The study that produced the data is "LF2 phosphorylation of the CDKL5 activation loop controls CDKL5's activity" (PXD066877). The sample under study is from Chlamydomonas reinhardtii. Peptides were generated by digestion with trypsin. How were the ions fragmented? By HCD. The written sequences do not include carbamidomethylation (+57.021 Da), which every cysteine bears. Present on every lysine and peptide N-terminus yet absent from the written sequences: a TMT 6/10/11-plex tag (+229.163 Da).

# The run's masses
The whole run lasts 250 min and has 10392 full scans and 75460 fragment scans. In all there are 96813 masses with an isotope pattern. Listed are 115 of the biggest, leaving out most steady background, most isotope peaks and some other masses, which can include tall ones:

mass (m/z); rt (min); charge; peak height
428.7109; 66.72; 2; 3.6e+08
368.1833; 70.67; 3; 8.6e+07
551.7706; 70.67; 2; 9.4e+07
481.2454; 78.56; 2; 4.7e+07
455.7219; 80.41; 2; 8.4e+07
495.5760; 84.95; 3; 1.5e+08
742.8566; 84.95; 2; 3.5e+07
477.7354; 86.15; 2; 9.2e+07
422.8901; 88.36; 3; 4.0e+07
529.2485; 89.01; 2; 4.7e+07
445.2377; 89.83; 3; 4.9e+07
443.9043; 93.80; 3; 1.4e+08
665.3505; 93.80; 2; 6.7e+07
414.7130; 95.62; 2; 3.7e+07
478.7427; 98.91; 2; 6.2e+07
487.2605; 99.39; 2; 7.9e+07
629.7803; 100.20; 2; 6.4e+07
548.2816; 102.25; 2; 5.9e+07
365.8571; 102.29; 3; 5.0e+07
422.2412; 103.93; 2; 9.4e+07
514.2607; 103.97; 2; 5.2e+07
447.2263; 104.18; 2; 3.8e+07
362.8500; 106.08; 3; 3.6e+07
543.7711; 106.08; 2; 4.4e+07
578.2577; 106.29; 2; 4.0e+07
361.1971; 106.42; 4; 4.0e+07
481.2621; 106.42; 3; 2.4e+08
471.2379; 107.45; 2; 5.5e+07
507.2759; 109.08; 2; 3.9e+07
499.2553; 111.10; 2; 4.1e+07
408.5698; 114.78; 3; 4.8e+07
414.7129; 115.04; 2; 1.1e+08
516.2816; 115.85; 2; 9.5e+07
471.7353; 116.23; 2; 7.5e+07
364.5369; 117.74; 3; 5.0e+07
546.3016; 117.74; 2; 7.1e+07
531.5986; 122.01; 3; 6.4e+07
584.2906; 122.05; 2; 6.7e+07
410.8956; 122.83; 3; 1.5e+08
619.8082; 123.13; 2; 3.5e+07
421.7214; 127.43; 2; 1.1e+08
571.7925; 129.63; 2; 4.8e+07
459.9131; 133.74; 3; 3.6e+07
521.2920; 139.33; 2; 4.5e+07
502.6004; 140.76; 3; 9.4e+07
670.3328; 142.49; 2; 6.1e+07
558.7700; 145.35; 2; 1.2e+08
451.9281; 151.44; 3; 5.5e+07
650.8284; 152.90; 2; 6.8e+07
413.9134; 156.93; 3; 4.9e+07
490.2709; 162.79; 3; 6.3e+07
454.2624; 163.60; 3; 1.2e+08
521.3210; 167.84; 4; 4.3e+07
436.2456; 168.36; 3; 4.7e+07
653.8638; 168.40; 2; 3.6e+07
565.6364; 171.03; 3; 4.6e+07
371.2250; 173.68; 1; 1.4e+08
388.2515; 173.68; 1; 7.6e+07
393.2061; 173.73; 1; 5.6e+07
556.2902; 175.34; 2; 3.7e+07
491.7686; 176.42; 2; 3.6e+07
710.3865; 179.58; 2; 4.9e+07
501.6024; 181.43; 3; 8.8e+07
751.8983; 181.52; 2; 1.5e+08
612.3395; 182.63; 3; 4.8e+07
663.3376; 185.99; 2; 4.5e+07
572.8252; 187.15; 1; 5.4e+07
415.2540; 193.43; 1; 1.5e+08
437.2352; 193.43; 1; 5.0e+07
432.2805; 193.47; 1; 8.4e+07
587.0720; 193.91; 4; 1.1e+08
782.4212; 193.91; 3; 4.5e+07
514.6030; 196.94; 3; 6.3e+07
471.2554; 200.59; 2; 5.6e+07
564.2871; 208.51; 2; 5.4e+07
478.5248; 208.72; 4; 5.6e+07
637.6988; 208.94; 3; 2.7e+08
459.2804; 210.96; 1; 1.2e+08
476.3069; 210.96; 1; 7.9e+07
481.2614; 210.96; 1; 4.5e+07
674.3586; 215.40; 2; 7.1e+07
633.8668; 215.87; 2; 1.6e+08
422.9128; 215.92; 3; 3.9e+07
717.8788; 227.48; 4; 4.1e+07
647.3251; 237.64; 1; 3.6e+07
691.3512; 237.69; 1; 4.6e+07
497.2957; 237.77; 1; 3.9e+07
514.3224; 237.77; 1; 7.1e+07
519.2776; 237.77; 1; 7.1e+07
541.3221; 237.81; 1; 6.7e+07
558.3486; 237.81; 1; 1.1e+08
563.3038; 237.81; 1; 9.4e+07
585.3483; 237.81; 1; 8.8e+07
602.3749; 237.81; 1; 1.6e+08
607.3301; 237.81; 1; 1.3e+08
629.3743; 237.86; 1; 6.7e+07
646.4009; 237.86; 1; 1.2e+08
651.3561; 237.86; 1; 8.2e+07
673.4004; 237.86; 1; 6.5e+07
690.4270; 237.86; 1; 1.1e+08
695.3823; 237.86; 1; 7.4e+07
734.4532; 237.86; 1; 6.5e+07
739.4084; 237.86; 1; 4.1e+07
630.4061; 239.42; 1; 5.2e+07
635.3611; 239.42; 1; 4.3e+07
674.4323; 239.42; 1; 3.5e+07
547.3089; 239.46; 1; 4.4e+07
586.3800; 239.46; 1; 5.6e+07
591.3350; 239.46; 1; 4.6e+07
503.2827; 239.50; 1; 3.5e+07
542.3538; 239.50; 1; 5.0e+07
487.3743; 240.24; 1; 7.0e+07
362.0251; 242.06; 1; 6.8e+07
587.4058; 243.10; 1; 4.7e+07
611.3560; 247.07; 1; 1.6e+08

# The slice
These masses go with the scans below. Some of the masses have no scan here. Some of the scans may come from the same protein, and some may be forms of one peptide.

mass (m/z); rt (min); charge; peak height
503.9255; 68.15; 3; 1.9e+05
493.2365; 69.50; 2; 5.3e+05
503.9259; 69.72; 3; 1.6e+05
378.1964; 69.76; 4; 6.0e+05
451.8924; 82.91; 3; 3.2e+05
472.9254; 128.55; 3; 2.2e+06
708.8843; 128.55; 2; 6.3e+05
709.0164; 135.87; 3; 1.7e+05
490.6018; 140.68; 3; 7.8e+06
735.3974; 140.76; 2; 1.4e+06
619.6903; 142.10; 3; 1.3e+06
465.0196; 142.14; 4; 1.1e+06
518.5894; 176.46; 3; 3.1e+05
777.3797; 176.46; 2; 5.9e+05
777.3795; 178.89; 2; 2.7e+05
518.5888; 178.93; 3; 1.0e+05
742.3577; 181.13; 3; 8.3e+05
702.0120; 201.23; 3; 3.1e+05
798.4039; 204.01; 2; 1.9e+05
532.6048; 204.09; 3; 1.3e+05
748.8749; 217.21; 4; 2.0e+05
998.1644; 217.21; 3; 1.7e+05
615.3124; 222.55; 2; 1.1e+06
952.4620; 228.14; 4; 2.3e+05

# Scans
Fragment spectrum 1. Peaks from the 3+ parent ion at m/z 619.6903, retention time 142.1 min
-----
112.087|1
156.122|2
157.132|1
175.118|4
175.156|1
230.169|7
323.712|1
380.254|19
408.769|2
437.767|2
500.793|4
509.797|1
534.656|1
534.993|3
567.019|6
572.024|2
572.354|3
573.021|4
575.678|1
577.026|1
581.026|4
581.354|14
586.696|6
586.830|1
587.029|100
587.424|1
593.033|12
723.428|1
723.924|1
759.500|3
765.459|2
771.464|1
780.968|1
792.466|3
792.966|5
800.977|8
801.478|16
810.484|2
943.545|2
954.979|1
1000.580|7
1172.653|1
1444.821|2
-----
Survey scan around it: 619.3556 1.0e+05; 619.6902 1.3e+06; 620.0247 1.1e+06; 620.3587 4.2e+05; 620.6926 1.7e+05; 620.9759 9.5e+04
Annotation: 175.12 y1 | 323.71 y3^2 | 759.50 y4 | 380.25 y4^2 | 437.77 y5^2 | 587.42 b1 | 408.77 b3^2 | 943.55 y6-H3PO4 | 1172.65 y8-H3PO4 | 586.83 y8-H3PO4^2 | 1000.58 b5-H3PO4 | 500.79 b5-H3PO4^2 | 587.03 precursor-H3PO4^3 | 112.09 imm R-NH3 | 230.17 intact tag
Candidate peptides:
1) KTQS[Phospho]DINKR | 0.98

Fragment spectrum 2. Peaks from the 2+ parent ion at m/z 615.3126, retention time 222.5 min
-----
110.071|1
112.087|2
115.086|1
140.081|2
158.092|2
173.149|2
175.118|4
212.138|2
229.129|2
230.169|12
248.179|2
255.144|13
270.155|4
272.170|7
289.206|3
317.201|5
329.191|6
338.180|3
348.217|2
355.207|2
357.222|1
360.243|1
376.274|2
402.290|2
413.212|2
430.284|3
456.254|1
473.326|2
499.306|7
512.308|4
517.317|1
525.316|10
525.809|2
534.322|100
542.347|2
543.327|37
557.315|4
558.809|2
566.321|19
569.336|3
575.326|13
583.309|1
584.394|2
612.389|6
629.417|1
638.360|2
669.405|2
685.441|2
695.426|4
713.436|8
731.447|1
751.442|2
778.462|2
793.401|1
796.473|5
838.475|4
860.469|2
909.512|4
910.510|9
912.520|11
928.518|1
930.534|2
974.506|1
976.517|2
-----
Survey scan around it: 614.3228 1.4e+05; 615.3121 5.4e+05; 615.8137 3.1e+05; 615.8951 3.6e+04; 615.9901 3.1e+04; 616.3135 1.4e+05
Annotation: 175.12 y1 | 272.17 y2 | 317.20 b1 | 430.28 b2 | 158.09 y1-NH3 | 255.14 y2-NH3 | 355.21 y3-CH4SO | 456.25 y4-CH4SO | 569.34 y5-CH4SO | 499.31 b3-H3PO4 | 612.39 b4-H3PO4 | 713.44 b5-H3PO4 | 793.40 b5-H2O | 860.47 b6-H3PO4 | 289.21 a1 | 402.29 a2 | 566.32 precursor-H3PO4^2 | 583.31 precursor-CH4SO^2 | 112.09 imm R-NH3 | 230.17 intact tag
Candidate peptides:
1) SLS[Phospho]LTM[Oxidation]PR | 0.70
2) SLSLT[Phospho]M[Oxidation]PR | 0.30
The doubt is over which residue is modified.

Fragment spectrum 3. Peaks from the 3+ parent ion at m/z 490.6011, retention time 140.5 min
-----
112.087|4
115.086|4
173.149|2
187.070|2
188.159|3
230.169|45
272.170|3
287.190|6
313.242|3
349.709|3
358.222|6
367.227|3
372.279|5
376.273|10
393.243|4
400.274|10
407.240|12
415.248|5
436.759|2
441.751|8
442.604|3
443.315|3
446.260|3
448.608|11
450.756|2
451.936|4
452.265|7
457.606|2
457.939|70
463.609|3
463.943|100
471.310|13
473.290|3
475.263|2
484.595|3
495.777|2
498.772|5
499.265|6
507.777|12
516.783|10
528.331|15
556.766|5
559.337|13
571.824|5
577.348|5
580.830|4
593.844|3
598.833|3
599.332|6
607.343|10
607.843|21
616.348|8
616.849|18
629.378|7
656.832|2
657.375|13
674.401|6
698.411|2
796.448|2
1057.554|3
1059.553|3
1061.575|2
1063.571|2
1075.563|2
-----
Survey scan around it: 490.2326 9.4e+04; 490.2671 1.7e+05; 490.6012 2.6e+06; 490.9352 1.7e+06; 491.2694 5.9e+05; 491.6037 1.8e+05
Annotation: 376.27 y1 | 287.19 b1 | 400.27 b2 | 471.31 b3 | 528.33 b4 | 657.38 b5 | 407.24 b6^2 | 473.29 y2-NH3 | 559.34 y3-H3PO4 | 358.22 y4-H3PO4^2 | 796.45 b6-NH3 | 441.75 b7-H3PO4^2 | 498.77 b8-H3PO4^2 | 372.28 a2 | 443.32 a3 | 629.38 a5 | 457.94 precursor-H3PO4^3 | 484.60 precursor-H2O^3 | 112.09 imm R-NH3 | 230.17 intact tag
Candidate peptides:
1) GLAGERS[Phospho]NK | 0.99

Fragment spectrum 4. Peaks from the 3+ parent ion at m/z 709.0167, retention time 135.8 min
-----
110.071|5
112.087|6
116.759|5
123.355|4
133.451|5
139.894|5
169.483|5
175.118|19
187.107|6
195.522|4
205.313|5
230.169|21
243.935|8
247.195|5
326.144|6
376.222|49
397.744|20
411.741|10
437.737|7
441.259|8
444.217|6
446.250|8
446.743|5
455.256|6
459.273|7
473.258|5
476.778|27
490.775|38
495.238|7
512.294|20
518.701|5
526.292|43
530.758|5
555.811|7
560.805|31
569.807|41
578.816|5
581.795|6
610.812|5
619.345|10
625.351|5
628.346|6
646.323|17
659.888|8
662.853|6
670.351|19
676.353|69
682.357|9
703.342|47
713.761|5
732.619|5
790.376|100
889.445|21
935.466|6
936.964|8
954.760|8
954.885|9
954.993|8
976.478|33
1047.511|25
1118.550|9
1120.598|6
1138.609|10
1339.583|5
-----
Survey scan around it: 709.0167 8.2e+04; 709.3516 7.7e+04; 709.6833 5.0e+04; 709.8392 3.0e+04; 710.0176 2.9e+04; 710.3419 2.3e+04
Annotation: 175.12 y1 | 646.32 y7 | 703.34 y8 | 790.38 y9 | 889.45 y10 | 976.48 y11 | 1047.51 y12 | 1118.55 y13 | 444.22 y4-NH3 | 376.22 b5-H3PO4^2 | 411.74 b6-H3PO4^2 | 455.26 b7-H3PO4^2 | 495.24 b7-H2O^2 | 490.78 b8-H3PO4^2 | 530.76 b8-H2O^2 | 526.29 b9-H3PO4^2 | 1138.61 b10-H3PO4 | 569.81 b10-H3PO4^2 | 619.35 b11-H3PO4^2 | 662.85 b12-H3PO4^2 | 676.35 precursor-H3PO4^3 | 187.11 internal-SV | 112.09 imm R-NH3 | 230.17 intact tag
Candidate peptides:
1) QRPAS[Phospho]ASAASVSGGGATGQR | 0.98

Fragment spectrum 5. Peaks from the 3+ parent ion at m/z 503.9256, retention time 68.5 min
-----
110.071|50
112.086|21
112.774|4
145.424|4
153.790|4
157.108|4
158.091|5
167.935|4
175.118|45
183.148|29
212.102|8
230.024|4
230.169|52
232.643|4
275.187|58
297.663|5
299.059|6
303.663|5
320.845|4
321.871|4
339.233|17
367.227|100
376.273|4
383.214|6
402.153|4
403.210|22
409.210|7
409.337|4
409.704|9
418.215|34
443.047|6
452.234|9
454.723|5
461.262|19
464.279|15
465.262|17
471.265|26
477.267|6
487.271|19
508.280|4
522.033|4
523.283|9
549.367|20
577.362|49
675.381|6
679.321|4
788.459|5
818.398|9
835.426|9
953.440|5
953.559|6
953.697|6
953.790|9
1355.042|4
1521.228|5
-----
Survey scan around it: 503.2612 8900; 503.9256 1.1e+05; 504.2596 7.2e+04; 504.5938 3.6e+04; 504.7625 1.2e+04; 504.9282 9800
Annotation: 175.12 y1 | 367.23 b1 | 464.28 b2 | 232.64 b2^2 | 577.36 b3 | 788.46 b5 | 157.11 y1-H2O | 158.09 y1-NH3 | 487.27 y4-H3PO4 | 835.43 y7-H3PO4 | 418.22 y7-H3PO4^2 | 523.28 y9-H3PO4^2 | 339.23 a1 | 549.37 a3 | 471.27 precursor-H3PO4^3 | 212.10 internal-PN | 110.07 imm H | 112.09 imm R-NH3 | 230.17 intact tag
Candidate peptides:
1) HPIPNHS[Phospho]SRR | 0.40
2) HPIPNHSS[Phospho]RR | 0.40
The doubt is over which residue is modified.

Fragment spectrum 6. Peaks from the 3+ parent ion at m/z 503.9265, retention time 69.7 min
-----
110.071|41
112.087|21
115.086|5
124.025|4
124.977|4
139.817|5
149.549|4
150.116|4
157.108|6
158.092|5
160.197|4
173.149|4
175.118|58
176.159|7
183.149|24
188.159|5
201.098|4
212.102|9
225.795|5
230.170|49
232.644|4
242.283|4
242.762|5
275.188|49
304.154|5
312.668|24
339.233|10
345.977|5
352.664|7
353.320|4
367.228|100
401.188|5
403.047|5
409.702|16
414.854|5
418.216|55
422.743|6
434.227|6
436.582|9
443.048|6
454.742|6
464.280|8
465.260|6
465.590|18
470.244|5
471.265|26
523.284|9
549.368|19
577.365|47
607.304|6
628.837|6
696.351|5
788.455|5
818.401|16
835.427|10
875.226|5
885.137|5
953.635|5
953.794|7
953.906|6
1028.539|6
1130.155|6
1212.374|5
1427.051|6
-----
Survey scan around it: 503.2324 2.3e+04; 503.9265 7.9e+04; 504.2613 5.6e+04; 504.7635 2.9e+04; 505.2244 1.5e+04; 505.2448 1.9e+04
Annotation: 175.12 y1 | 367.23 b1 | 464.28 b2 | 232.64 b2^2 | 577.37 b3 | 788.46 b5 | 157.11 y1-H2O | 158.09 y1-NH3 | 312.67 y5-H3PO4^2 | 835.43 y7-H3PO4 | 418.22 y7-H3PO4^2 | 523.28 y9-H3PO4^2 | 339.23 a1 | 549.37 a3 | 471.27 precursor-H3PO4^3 | 212.10 internal-PN | 110.07 imm H | 112.09 imm R-NH3 | 230.17 intact tag
Candidate peptides:
1) HPIPNHS[Phospho]SRR | 0.35
2) HPIPNHSS[Phospho]RR | 0.25
The doubt is over which residue is modified.

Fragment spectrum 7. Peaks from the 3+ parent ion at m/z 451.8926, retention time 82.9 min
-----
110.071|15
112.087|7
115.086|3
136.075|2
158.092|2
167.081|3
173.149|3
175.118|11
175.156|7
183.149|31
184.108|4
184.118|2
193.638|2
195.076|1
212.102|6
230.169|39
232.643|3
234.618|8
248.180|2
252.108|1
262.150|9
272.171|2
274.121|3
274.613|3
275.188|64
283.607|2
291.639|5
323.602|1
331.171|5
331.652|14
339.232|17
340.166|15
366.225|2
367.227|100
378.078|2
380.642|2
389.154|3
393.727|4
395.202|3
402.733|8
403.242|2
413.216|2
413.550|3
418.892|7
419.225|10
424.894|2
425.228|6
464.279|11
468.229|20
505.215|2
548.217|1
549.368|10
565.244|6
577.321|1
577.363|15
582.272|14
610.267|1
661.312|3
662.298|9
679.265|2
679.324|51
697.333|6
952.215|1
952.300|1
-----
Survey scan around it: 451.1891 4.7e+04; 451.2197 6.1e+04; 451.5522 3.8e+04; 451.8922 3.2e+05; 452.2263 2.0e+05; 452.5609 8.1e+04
Annotation: 175.12 y1 | 262.15 y2 | 283.61 y4^2 | 389.15 y6^2 | 367.23 b1 | 184.12 b1^2 | 464.28 b2 | 232.64 b2^2 | 577.36 b3 | 158.09 y1-NH3 | 331.17 y3-H3PO4 | 468.23 y4-H3PO4 | 234.62 y4-H3PO4^2 | 582.27 y5-H3PO4 | 291.64 y5-H3PO4^2 | 679.32 y6-H3PO4 | 340.17 y6-H3PO4^2 | 380.64 y6-NH3^2 | 339.23 a1 | 549.37 a3 | 184.11 internal-PN-CO | 212.10 internal-PN | 252.11 internal-NH | 110.07 imm H | 112.09 imm R-NH3 | 230.17 intact tag
Candidate peptides:
1) HPIPNHS[Phospho]SR | 0.95

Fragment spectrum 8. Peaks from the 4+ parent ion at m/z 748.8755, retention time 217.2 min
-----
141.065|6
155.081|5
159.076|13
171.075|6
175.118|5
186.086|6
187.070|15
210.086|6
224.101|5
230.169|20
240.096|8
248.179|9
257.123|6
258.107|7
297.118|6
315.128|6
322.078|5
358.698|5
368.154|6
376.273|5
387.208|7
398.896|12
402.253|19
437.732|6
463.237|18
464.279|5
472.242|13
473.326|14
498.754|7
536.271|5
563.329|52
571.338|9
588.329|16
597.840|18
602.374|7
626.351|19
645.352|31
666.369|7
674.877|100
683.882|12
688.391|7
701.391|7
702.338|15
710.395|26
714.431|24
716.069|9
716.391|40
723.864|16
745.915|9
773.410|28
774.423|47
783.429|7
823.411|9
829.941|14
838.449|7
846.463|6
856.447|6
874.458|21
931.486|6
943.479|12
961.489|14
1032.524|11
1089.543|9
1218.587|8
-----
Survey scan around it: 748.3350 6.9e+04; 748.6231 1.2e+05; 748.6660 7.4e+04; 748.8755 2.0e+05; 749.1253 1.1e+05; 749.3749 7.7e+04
Annotation: 376.27 y1 | 473.33 y2 | 714.43 y5 | 464.28 y7^2 | 563.33 y9^2 | 723.86 y12^2 | 823.41 y15^2 | 402.25 b2 | 588.33 b3 | 645.35 b4 | 716.39 b5 | 773.41 b6 | 874.46 b7 | 961.49 b8 | 1032.52 b9 | 1089.54 b10 | 1218.59 b11 | 597.84 y10-H3PO4^2 | 626.35 y11-H3PO4^2 | 674.88 y12-H3PO4^2 | 710.40 y13-H3PO4^2 | 745.92 y14-H3PO4^2 | 774.42 y15-H3PO4^2 | 838.45 y16-H3PO4^2 | 931.49 y18-H3PO4^2 | 856.45 b7-H2O | 943.48 b8-H2O | 688.39 a5 | 846.46 a7 | 141.07 internal-GT-H2O | 155.08 internal-PG | 159.08 internal-GT | 186.09 internal-QG | 187.07 internal-GE | 240.10 internal-EQ-H2O | 257.12 internal-QGA | 258.11 internal-EQ | 297.12 internal-GEQ-H2O | 315.13 internal-GEQ | 322.08 internal-PGS[Phospho] | 230.17 intact tag
Candidate peptides:
1) TAWGAGTSAGEQGAAPGS[Phospho]PTGRPGSPK selected as M+1 | 0.98

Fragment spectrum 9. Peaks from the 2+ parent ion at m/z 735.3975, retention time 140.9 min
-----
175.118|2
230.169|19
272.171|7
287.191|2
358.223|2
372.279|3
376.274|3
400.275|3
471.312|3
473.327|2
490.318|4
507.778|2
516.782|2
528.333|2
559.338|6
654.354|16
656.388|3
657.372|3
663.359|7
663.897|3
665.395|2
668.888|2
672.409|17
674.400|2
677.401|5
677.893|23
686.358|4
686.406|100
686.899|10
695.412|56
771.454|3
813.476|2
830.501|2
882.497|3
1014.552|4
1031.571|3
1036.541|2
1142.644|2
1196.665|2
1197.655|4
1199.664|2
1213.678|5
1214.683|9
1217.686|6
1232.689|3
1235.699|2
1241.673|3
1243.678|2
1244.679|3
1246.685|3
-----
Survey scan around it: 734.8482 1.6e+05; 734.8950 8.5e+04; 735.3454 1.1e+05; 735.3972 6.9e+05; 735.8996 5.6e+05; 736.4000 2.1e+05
Same neutral mass as scan 3, in a different charge state and at about the same time. Shared peaks include that scan's b1, b2, b3, b4, b5 and y1.
Annotation: 376.27 y1 | 490.32 y2 | 287.19 b1 | 400.28 b2 | 471.31 b3 | 528.33 b4 | 657.37 b5 | 813.48 b6 | 559.34 y3-H3PO4 | 358.22 y4-H3PO4^2 | 882.50 b7-H3PO4 | 372.28 a2 | 686.41 precursor-H3PO4^2 | 230.17 intact tag
Candidate peptides:
1) GLAGERS[Phospho]NK | 0.99

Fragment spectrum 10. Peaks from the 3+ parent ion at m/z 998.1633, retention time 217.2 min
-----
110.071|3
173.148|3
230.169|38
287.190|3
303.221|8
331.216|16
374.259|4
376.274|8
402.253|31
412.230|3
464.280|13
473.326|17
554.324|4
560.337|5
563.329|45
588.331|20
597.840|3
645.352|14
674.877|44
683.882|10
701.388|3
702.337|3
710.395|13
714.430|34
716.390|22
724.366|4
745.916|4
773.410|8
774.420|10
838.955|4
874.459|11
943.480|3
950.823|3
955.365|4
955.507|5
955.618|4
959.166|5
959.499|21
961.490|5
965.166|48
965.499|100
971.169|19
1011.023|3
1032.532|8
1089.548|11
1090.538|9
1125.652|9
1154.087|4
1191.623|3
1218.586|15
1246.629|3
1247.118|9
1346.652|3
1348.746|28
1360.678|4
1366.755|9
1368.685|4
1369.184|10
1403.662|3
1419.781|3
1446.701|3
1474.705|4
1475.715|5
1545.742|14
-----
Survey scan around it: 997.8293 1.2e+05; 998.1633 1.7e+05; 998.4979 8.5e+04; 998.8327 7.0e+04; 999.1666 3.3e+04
Annotation: 376.27 y1 | 473.33 y2 | 714.43 y5 | 464.28 y7^2 | 1125.65 y9 | 563.33 y9^2 | 331.22 b1 | 402.25 b2 | 588.33 b3 | 645.35 b4 | 716.39 b5 | 773.41 b6 | 874.46 b7 | 961.49 b8 | 1032.53 b9 | 1089.55 b10 | 1218.59 b11 | 1346.65 b12 | 1403.66 b13 | 1474.71 b14 | 1545.74 b15 | 554.32 y9-H2O^2 | 597.84 y10-H3PO4^2 | 1348.75 y12-H3PO4 | 674.88 y12-H3PO4^2 | 1419.78 y13-H3PO4 | 710.40 y13-H3PO4^2 | 745.92 y14-H3PO4^2 | 774.42 y15-H3PO4^2 | 1246.63 y25-H3PO4^2 | 943.48 b8-H2O | 1090.54 b22-H3PO4^2 | 303.22 a1 | 374.26 a2 | 560.34 a3 | 1446.70 a14 | 965.17 precursor-H3PO4^3 | 412.23 internal-PTGR | 230.17 intact tag | 965.50 precursor-H3PO4^3 isotope | 1475.72 b14 isotope
Candidate peptides:
1) TAWGAGTSAGEQGAAPGS[Phospho]PTGRPGSPK selected as M+1 | 0.99

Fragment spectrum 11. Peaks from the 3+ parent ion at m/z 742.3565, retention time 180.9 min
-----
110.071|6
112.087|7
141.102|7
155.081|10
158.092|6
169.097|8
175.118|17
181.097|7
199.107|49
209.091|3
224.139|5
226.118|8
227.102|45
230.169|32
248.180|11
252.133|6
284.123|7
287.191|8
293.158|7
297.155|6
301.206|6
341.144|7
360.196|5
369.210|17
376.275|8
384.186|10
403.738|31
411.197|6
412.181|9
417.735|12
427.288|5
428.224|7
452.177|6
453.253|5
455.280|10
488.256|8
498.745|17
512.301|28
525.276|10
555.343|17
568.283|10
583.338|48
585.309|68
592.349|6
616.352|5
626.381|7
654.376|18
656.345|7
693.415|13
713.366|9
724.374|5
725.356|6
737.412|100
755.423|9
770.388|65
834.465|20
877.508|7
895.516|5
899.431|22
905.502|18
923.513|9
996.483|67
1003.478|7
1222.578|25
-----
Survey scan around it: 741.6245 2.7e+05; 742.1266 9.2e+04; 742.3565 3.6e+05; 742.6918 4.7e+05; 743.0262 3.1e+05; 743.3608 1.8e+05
Annotation: 175.12 y1 | 360.20 y4 | 488.26 y6 | 585.31 y7 | 293.16 y7^2 | 656.35 y8 | 713.37 y9 | 770.39 y10 | 899.43 y11 | 996.48 y12 | 498.75 y12^2 | 1222.58 y14 | 287.19 b1 | 455.28 b3 | 512.30 b4 | 583.34 b5 | 654.38 b6 | 1003.48 b9 | 158.09 y1-NH3 | 568.28 y7-NH3 | 737.41 b7-H3PO4 | 834.47 b8-H3PO4 | 905.50 b9-H3PO4 | 427.29 a3 | 555.34 a5 | 626.38 a6 | 141.10 internal-PA-CO | 155.08 internal-PG | 169.10 internal-PA | 199.11 internal-PE-CO | 209.09 internal-PE-H2O | 226.12 internal-PAG | 227.10 internal-PE | 284.12 internal-PEG | 297.16 internal-PAGA | 341.14 internal-PEGG | 411.20 internal-PGAAGG | 412.18 internal-PEGGA | 112.09 imm R-NH3 | 230.17 intact tag
Candidate peptides:
1) GPAGAAT[Phospho]PAPEPEGGAPGAAGGR | 0.99

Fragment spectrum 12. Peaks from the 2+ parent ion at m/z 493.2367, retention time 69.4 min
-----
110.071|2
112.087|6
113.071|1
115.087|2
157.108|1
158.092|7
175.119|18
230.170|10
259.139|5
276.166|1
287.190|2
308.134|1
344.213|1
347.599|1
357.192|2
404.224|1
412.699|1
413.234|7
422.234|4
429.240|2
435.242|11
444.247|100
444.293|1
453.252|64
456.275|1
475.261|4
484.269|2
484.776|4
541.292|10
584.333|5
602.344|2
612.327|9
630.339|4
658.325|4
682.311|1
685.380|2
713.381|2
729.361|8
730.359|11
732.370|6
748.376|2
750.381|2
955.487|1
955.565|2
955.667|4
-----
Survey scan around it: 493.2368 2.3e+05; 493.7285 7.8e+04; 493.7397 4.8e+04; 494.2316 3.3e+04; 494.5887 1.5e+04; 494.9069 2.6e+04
Annotation: 175.12 y1 | 276.17 y2 | 404.22 y4 | 475.26 y5 | 287.19 b1 | 344.21 b2 | 157.11 y1-H2O | 158.09 y1-NH3 | 259.14 y2-NH3 | 413.23 b3-H3PO4 | 484.27 b4-H3PO4 | 541.29 b5-H3PO4 | 612.33 b6-H3PO4 | 713.38 b7-H3PO4 | 444.25 precursor-H3PO4^2 | 112.09 imm R-NH3 | 230.17 intact tag
Candidate peptides:
1) GGS[Phospho]AGATR | 0.99

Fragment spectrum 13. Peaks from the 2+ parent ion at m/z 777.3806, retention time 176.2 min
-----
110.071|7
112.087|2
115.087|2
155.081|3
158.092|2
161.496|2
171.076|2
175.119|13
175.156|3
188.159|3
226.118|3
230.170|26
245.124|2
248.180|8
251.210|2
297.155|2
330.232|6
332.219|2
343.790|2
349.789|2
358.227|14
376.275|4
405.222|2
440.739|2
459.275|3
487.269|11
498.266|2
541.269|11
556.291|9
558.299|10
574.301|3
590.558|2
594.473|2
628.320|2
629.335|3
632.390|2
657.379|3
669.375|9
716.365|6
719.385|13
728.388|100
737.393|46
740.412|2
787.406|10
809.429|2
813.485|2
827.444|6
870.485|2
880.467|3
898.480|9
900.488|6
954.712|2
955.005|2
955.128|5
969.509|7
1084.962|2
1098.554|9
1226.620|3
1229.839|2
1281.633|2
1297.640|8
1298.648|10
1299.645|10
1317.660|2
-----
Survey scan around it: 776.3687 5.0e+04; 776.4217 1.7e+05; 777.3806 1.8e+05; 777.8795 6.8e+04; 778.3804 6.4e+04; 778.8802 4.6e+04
Annotation: 175.12 y1 | 558.30 y6 | 629.34 y7 | 716.37 y8 | 787.41 y9 | 900.49 y10 | 358.23 b1 | 487.27 b2 | 158.09 y1-NH3 | 245.12 y2-NH3 | 541.27 y6-NH3 | 969.51 y11-H3PO4 | 1098.55 y12-H3PO4 | 556.29 b3-H3PO4 | 669.38 b4-H3PO4 | 740.41 b5-H3PO4 | 827.44 b6-H3PO4 | 898.48 b7-H3PO4 | 330.23 a1 | 459.28 a2 | 728.39 precursor-H3PO4^2 | 155.08 internal-PG | 226.12 internal-APG | 297.16 internal-APGA | 112.09 imm R-NH3 | 230.17 intact tag
Candidate peptides:
1) QES[Phospho]LASAPGAASR | 0.99

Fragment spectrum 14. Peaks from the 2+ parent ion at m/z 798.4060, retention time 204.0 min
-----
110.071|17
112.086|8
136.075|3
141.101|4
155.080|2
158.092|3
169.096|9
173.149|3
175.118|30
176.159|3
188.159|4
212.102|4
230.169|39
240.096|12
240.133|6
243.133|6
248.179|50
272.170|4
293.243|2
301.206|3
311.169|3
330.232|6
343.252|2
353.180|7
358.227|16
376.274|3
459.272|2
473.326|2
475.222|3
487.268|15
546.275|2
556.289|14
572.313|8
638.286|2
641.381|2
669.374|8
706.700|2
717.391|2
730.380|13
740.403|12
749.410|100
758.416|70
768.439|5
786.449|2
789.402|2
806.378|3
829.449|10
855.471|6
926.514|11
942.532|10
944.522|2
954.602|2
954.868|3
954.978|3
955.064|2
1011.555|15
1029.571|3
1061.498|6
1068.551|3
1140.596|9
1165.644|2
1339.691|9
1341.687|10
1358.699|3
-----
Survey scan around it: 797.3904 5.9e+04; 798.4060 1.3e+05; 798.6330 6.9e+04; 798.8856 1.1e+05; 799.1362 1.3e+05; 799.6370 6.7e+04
Annotation: 175.12 y1 | 572.31 y6 | 730.38 y8 | 829.45 y9 | 942.53 y10 | 358.23 b1 | 487.27 b2 | 158.09 y1-NH3 | 1011.56 y11-H3PO4 | 1140.60 y12-H3PO4 | 556.29 b3-H3PO4 | 669.37 b4-H3PO4 | 768.44 b5-H3PO4 | 855.47 b6-H3PO4 | 926.51 b7-H3PO4 | 1165.64 b10-H3PO4 | 330.23 a1 | 459.27 a2 | 749.41 precursor-H3PO4^2 | 789.40 precursor-H2O^2 | 141.10 internal-AP-CO | 169.10 internal-AP | 240.13 internal-APA | 311.17 internal-APAA | 112.09 imm R-NH3 | 230.17 intact tag
Candidate peptides:
1) QES[Phospho]LVSAPAAASR | 0.99

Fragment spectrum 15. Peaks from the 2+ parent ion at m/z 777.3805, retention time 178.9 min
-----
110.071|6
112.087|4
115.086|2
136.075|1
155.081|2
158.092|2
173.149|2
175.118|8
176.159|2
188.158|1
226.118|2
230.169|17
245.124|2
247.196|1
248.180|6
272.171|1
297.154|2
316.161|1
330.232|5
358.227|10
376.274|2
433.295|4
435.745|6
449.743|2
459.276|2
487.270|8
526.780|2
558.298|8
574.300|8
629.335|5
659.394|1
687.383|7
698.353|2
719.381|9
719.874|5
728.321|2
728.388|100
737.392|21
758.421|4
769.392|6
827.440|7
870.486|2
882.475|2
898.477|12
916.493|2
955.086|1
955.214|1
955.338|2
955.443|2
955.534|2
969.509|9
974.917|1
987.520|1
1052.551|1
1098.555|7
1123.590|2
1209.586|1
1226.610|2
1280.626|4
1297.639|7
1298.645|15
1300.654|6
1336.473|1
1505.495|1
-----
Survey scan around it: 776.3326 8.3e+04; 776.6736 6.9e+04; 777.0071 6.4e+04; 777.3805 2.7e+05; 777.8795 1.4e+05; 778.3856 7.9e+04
Same precursor as scan 13, but 3 min later. A modification may sit on another residue here, which would move the fragments between the two sites. Shared peaks include that scan's b1, b2, y1, y6 and y7.
Annotation: 175.12 y1 | 558.30 y6 | 629.34 y7 | 358.23 b1 | 487.27 b2 | 574.30 b3 | 687.38 b4 | 758.42 b5 | 158.09 y1-NH3 | 245.12 y2-NH3 | 316.16 y3-NH3 | 698.35 y8-H3PO4 | 769.39 y9-H3PO4 | 882.48 y10-H3PO4 | 969.51 y11-H3PO4 | 1098.56 y12-H3PO4 | 827.44 b6-H3PO4 | 898.48 b7-H3PO4 | 1052.55 b9-H3PO4 | 1123.59 b10-H3PO4 | 330.23 a1 | 459.28 a2 | 659.39 a4 | 728.39 precursor-H3PO4^2 | 155.08 internal-PG | 226.12 internal-APG | 297.15 internal-APGA | 112.09 imm R-NH3 | 230.17 intact tag
Candidate peptides:
1) QESLAS[Phospho]APGAASR | 0.99

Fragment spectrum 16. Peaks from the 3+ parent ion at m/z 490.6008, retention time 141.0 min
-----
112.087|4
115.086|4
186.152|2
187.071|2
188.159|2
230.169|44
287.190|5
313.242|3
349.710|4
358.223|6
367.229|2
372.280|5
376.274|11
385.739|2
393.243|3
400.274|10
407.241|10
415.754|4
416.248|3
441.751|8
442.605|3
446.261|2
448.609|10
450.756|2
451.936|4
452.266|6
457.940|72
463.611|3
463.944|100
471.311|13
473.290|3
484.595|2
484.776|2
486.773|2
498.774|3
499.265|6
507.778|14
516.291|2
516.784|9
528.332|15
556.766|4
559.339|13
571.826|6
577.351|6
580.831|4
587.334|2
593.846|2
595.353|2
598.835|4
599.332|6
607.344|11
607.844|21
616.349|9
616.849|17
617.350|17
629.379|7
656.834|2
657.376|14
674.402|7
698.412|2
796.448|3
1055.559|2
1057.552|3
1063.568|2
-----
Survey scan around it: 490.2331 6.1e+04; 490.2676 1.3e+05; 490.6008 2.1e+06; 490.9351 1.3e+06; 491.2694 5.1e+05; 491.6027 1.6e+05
Same neutral mass as scan 9, in a different charge state and at about the same time. Shared peaks include that scan's b1, b2, b3, b4, b5 and y1.
Annotation: 376.27 y1 | 287.19 b1 | 400.27 b2 | 471.31 b3 | 528.33 b4 | 657.38 b5 | 407.24 b6^2 | 473.29 y2-NH3 | 559.34 y3-H3PO4 | 358.22 y4-H3PO4^2 | 486.77 y7-H3PO4^2 | 796.45 b6-NH3 | 441.75 b7-H3PO4^2 | 498.77 b8-H3PO4^2 | 372.28 a2 | 629.38 a5 | 457.94 precursor-H3PO4^3 | 484.60 precursor-H2O^3 | 112.09 imm R-NH3 | 230.17 intact tag
Candidate peptides:
1) GLAGERS[Phospho]NK | 0.99

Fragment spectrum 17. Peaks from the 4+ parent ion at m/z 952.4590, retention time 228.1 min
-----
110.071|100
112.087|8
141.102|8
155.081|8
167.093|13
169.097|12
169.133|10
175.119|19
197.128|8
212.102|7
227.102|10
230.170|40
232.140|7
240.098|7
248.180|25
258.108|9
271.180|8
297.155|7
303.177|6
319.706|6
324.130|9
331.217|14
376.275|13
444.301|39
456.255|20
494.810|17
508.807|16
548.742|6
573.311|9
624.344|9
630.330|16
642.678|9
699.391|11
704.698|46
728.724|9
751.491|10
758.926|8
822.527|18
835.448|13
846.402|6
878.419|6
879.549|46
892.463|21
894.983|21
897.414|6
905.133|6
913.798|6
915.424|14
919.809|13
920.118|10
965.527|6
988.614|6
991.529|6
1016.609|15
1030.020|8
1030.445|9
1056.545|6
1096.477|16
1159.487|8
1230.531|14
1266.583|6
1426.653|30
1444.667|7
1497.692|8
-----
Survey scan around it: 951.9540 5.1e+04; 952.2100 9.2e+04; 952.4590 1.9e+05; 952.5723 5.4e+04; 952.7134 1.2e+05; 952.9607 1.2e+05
Annotation: 175.12 y1 | 232.14 y2 | 303.18 y3 | 573.31 y6 | 630.33 y7 | 846.40 y9 | 331.22 b1 | 444.30 b2 | 751.49 b5 | 822.53 b6 | 879.55 b7 | 1016.61 b8 | 508.81 b8^2 | 758.93 b13^2 | 894.98 b16^2 | 642.68 b17^3 | 1056.55 b19^2 | 704.70 b19^3 | 915.42 y10-H3PO4 | 1030.45 y11-H3PO4 | 1159.49 y12-H3PO4 | 1230.53 y13-H3PO4 | 1426.65 y15-H3PO4 | 1497.69 y16-H3PO4 | 988.61 a8 | 141.10 internal-AP-CO | 169.10 internal-AP | 169.13 internal-PV-CO | 197.13 internal-PV | 240.10 internal-EGA-H2O | 258.11 internal-EGA | 324.13 internal-HAD | 110.07 imm H | 112.09 imm R-NH3 | 230.17 intact tag
Candidate peptides:
1) TLPPLAGHPFGAQSGQHADVAPVAEDS[Phospho]SEGAQAAGR selected as M+1 | 0.90
2) TLPPLAGHPFGAQSGQHADVAPVAEDSS[Phospho]EGAQAAGR selected as M+1 | 0.05
The doubt is over which residue is modified.

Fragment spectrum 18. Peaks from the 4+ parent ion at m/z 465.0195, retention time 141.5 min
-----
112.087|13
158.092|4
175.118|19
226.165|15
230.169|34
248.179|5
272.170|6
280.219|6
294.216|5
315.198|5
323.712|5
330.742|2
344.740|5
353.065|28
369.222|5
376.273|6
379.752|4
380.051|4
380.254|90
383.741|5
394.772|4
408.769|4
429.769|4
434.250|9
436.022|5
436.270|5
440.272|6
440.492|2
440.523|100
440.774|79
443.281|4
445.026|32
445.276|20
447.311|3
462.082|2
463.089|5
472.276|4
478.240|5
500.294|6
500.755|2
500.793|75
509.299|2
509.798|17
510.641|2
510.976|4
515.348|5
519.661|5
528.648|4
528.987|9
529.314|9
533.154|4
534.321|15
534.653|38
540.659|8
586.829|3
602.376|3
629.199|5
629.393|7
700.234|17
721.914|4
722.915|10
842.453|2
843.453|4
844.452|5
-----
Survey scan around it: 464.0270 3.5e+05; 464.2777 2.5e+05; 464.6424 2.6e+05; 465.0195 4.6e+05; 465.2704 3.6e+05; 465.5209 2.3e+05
Same neutral mass as scan 1, at another charge. Recurring here: scan 1's b3^2, y1, y3^2 and y4^2.
Annotation: 175.12 y1 | 323.71 y3^2 | 380.25 y4^2 | 294.22 b1^2 | 344.74 b2^2 | 408.77 b3^2 | 158.09 y1-NH3 | 515.35 y2-NH3 | 629.39 y3-NH3 | 315.20 y3-NH3^2 | 472.28 y6-H3PO4^2 | 586.83 y8-H3PO4^2 | 443.28 b4-H3PO4^2 | 500.79 b5-H3PO4^2 | 440.52 precursor-H3PO4^4 | 112.09 imm R-NH3 | 230.17 intact tag | 440.77 precursor-H3PO4^4 isotope
Candidate peptides:
1) KTQS[Phospho]DINKR | 0.99

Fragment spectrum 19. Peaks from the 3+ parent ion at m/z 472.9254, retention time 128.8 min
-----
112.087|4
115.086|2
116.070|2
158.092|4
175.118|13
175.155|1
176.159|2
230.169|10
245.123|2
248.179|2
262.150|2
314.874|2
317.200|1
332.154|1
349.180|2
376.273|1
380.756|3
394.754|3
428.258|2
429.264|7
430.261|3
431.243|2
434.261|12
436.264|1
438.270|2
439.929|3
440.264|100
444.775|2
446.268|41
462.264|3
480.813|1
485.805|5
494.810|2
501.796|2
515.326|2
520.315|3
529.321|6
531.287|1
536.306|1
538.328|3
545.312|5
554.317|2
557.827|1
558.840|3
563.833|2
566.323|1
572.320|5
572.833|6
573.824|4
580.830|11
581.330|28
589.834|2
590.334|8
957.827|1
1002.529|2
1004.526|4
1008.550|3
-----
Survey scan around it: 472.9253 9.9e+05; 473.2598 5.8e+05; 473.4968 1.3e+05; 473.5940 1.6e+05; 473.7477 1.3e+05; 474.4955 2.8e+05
Annotation: 175.12 y1 | 262.15 y2 | 349.18 y3 | 462.26 y4 | 317.20 b1 | 431.24 b2 | 394.75 b3^2 | 158.09 y1-NH3 | 245.12 y2-NH3 | 332.15 y3-NH3 | 531.29 y5-H3PO4 | 444.78 y6-H3PO4^2 | 501.80 y7-H3PO4^2 | 429.26 b4-H3PO4^2 | 485.81 b5-H3PO4^2 | 529.32 b6-H3PO4^2 | 572.83 b7-H3PO4^2 | 440.26 precursor-H3PO4^3 | 112.09 imm R-NH3 | 230.17 intact tag
Candidate peptides:
1) SNKS[Phospho]LSSR | 0.99

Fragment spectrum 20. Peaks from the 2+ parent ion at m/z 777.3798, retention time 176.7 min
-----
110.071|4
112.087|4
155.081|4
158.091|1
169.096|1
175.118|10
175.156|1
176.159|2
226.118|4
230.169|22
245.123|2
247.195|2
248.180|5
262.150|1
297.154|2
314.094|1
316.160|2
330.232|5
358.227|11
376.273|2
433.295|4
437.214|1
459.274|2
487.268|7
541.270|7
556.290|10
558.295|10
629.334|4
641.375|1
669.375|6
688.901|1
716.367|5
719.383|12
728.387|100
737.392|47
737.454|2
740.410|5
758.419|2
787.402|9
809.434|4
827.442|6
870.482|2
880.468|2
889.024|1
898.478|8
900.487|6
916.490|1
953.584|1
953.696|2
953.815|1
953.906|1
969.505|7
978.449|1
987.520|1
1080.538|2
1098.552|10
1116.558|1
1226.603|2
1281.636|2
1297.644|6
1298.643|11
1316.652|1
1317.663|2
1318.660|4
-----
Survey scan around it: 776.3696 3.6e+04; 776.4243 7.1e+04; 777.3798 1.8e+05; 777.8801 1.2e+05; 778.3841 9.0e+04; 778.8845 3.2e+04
The same precursor as scan 15, but 2 min earlier. A modification may sit on another residue here, which would move the fragments between the two sites. The peaks in common include that scan's b1, b2, y1, y6 and y7.
Annotation: 175.12 y1 | 262.15 y2 | 558.30 y6 | 629.33 y7 | 716.37 y8 | 787.40 y9 | 900.49 y10 | 358.23 b1 | 487.27 b2 | 158.09 y1-NH3 | 245.12 y2-NH3 | 316.16 y3-NH3 | 541.27 y6-NH3 | 969.51 y11-H3PO4 | 1098.55 y12-H3PO4 | 556.29 b3-H3PO4 | 669.38 b4-H3PO4 | 740.41 b5-H3PO4 | 827.44 b6-H3PO4 | 898.48 b7-H3PO4 | 978.45 b7-H2O | 330.23 a1 | 459.27 a2 | 728.39 precursor-H3PO4^2 | 155.08 internal-PG | 169.10 internal-AP | 226.12 internal-APG | 297.15 internal-APGA | 112.09 imm R-NH3 | 230.17 intact tag
Candidate peptides:
1) QES[Phospho]LASAPGAASR | 0.99

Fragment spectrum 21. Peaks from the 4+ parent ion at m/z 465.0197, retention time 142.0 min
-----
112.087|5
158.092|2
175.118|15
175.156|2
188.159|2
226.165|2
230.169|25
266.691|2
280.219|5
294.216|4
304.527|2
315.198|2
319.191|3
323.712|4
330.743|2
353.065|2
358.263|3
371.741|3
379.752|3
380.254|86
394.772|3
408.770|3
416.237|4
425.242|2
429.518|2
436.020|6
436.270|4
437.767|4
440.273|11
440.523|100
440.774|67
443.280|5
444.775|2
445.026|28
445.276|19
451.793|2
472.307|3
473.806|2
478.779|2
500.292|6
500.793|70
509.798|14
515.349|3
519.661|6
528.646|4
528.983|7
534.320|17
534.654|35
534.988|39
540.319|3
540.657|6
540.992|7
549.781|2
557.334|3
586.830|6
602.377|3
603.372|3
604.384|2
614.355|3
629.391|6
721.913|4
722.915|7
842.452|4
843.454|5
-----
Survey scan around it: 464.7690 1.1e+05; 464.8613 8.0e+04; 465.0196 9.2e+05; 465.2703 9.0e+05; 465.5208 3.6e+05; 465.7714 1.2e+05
Same neutral mass as scan 1, in a different charge state and at about the same time. The peaks in common include that scan's b3^2, y1, y3^2, y4^2 and y5^2.
Annotation: 175.12 y1 | 266.69 y2^2 | 323.71 y3^2 | 380.25 y4^2 | 437.77 y5^2 | 294.22 b1^2 | 408.77 b3^2 | 549.78 b5^2 | 158.09 y1-NH3 | 515.35 y2-NH3 | 629.39 y3-NH3 | 315.20 y3-NH3^2 | 371.74 y4-NH3^2 | 586.83 y8-H3PO4^2 | 443.28 b4-H3PO4^2 | 500.79 b5-H3PO4^2 | 557.33 b6-H3PO4^2 | 614.36 b7-H3PO4^2 | 440.52 precursor-H3PO4^4 | 472.31 internal-NK | 112.09 imm R-NH3 | 230.17 intact tag | 440.77 precursor-H3PO4^4 isotope
Candidate peptides:
1) KTQS[Phospho]DINKR | 0.90
2) KT[Phospho]QSDINKR | 0.10
The doubt is over which residue is modified.

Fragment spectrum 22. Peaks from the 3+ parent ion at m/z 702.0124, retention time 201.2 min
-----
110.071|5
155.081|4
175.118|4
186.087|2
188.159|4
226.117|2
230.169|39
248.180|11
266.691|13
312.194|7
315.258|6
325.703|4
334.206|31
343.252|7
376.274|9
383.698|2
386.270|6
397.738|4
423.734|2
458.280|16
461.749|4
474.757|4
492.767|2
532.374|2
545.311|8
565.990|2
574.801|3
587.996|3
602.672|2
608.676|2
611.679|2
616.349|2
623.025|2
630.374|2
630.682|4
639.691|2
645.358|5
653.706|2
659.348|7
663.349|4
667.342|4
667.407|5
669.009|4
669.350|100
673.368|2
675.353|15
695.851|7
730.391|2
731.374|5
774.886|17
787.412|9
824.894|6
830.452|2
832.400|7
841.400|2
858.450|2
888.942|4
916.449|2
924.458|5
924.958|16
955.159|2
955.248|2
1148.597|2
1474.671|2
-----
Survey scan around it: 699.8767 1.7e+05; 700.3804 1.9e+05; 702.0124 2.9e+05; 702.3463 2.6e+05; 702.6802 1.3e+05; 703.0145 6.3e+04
Annotation: 376.27 y1 | 532.37 y2 | 266.69 y2^2 | 397.74 y4^2 | 343.25 b1 | 458.28 b2 | 545.31 b3 | 616.35 b4 | 673.37 b5 | 730.39 b6 | 787.41 b7 | 858.45 b8 | 630.37 y3-NH3 | 1148.60 y10-H3PO4 | 574.80 y10-H3PO4^2 | 667.34 y13-H3PO4^2 | 695.85 y14-H3PO4^2 | 731.37 y15-H3PO4^2 | 774.89 y16-H3PO4^2 | 832.40 y17-H3PO4^2 | 1474.67 b16-H3PO4 | 315.26 a1 | 830.45 a8 | 669.35 precursor-H3PO4^3 | 186.09 internal-AGG | 230.17 intact tag
Candidate peptides:
1) IDSAGGGAGGGGGS[Phospho]FDRK | 0.99

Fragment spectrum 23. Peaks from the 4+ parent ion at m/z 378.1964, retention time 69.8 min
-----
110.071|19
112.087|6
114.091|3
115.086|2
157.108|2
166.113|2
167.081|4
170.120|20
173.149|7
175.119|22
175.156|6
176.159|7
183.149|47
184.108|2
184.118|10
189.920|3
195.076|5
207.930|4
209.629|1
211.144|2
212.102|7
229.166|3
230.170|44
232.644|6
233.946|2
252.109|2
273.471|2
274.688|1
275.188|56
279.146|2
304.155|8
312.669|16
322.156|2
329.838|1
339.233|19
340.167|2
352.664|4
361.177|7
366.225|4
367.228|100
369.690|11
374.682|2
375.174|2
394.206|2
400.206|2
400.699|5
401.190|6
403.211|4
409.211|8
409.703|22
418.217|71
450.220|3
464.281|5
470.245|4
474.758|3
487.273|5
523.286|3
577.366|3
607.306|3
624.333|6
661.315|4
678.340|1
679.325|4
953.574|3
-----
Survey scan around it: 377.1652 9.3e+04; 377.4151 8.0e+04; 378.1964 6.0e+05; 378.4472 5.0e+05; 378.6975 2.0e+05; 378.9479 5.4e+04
Compared with scan 7, this peptide measures about 156.10 Da heavier. The peaks in common include that scan's b1, b1^2, b2, b2^2, b3 and y1.
Annotation: 175.12 y1 | 166.11 y2^2 | 209.63 y3^2 | 367.23 b1 | 184.12 b1^2 | 464.28 b2 | 232.64 b2^2 | 577.37 b3 | 157.11 y1-H2O | 487.27 y4-H3PO4 | 624.33 y5-H3PO4 | 312.67 y5-H3PO4^2 | 369.69 y6-H3PO4^2 | 418.22 y7-H3PO4^2 | 474.76 y8-H3PO4^2 | 523.29 y9-H3PO4^2 | 339.23 a1 | 183.15 internal-PI-CO | 184.11 internal-PN-CO | 211.14 internal-PI | 212.10 internal-PN | 252.11 internal-NH | 110.07 imm H | 112.09 imm R-NH3 | 230.17 intact tag
Candidate peptides:
1) HPIPNHS[Phospho]SRR | 0.70
2) HPIPNHSS[Phospho]RR | 0.30
The doubt is over which residue is modified.

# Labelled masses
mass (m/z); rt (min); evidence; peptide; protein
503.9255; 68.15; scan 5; HPIPNHS[Phospho]SRR (only a guess); Uncharacterized protein (A0A2K3CUY1), if the peptide is right
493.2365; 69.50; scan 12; GGS[Phospho]AGATR; Uncharacterized protein (A0A2K3CUY1)
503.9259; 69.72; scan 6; HPIPNHS[Phospho]SRR (only a guess); Uncharacterized protein (A0A2K3CUY1), if the peptide is right
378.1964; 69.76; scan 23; HPIPNHS[Phospho]SRR (site uncertain); Uncharacterized protein (A0A2K3CUY1)
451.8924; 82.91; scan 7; HPIPNHS[Phospho]SR; Uncharacterized protein (A0A2K3CUY1)
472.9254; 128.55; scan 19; SNKS[Phospho]LSSR; Uncharacterized protein (A0A2K3CUY1)
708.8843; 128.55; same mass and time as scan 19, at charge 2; SNKS[Phospho]LSSR; Uncharacterized protein (A0A2K3CUY1)
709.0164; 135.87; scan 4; QRPAS[Phospho]ASAASVSGGGATGQR; Uncharacterized protein (A0A2K3DAM9)
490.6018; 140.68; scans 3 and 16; GLAGERS[Phospho]NK; Uncharacterized protein (A0A2K3CUY1)
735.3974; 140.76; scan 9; GLAGERS[Phospho]NK; Uncharacterized protein (A0A2K3CUY1)
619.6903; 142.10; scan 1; KTQS[Phospho]DINKR; Uncharacterized protein (A0A2K3CUY1)
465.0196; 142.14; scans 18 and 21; KTQS[Phospho]DINKR; Uncharacterized protein (A0A2K3CUY1)
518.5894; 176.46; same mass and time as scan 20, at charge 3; QES[Phospho]LASAPGAASR; Uncharacterized protein (A0A2K3CUY1)
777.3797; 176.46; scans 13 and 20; QES[Phospho]LASAPGAASR; Uncharacterized protein (A0A2K3CUY1)
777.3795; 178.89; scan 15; QESLAS[Phospho]APGAASR; Uncharacterized protein (A0A2K3CUY1)
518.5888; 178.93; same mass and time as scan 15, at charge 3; QESLAS[Phospho]APGAASR; Uncharacterized protein (A0A2K3CUY1)
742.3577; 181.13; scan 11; GPAGAAT[Phospho]PAPEPEGGAPGAAGGR; Uncharacterized protein (A0A2K3DAM9)
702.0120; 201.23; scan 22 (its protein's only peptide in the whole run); IDSAGGGAGGGGGS[Phospho]FDRK; Uncharacterized protein (A0A2K3D9U7) (rests on one peptide)
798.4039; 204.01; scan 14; QES[Phospho]LVSAPAAASR; Uncharacterized protein (A0A2K3CUY1)
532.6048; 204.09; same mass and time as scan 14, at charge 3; QES[Phospho]LVSAPAAASR; Uncharacterized protein (A0A2K3CUY1)
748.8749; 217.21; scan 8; TAWGAGTSAGEQGAAPGS[Phospho]PTGRPGSPK selected as M+1; Uncharacterized protein (A0A2K3DAM9)
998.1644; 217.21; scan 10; TAWGAGTSAGEQGAAPGS[Phospho]PTGRPGSPK selected as M+1; Uncharacterized protein (A0A2K3DAM9)
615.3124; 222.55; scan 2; SLS[Phospho]LTM[Oxidation]PR (site uncertain); Uncharacterized protein (A0A2K3DAM9)
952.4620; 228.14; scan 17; TLPPLAGHPFGAQSGQHADVAPVAEDS[Phospho]SEGAQAAGR selected as M+1 (site uncertain); Uncharacterized protein (A0A2K3CUY1)

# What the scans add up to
- Scans 1, 3, 7, 9, 12, 13, 14, 15, 16, 17, 18, 19, 20, 21 and 23: 9 peptides of Uncharacterized protein (CHLRE_16g682850v5, A0A2K3CUY1). These scans cover residues 8-16, 70-77, 216-229, 260-269, 318-353 and 472-497 of its 864 residues. Scans 5 and 6 may belong here too.
- Scans 2, 4, 8, 10 and 11: 4 peptides of Uncharacterized protein (CHLRE_10g443150v5, A0A2K3DAM9). These scans cover residues 66-85, 210-236, 444-451 and 814-836 of its 1564 residues.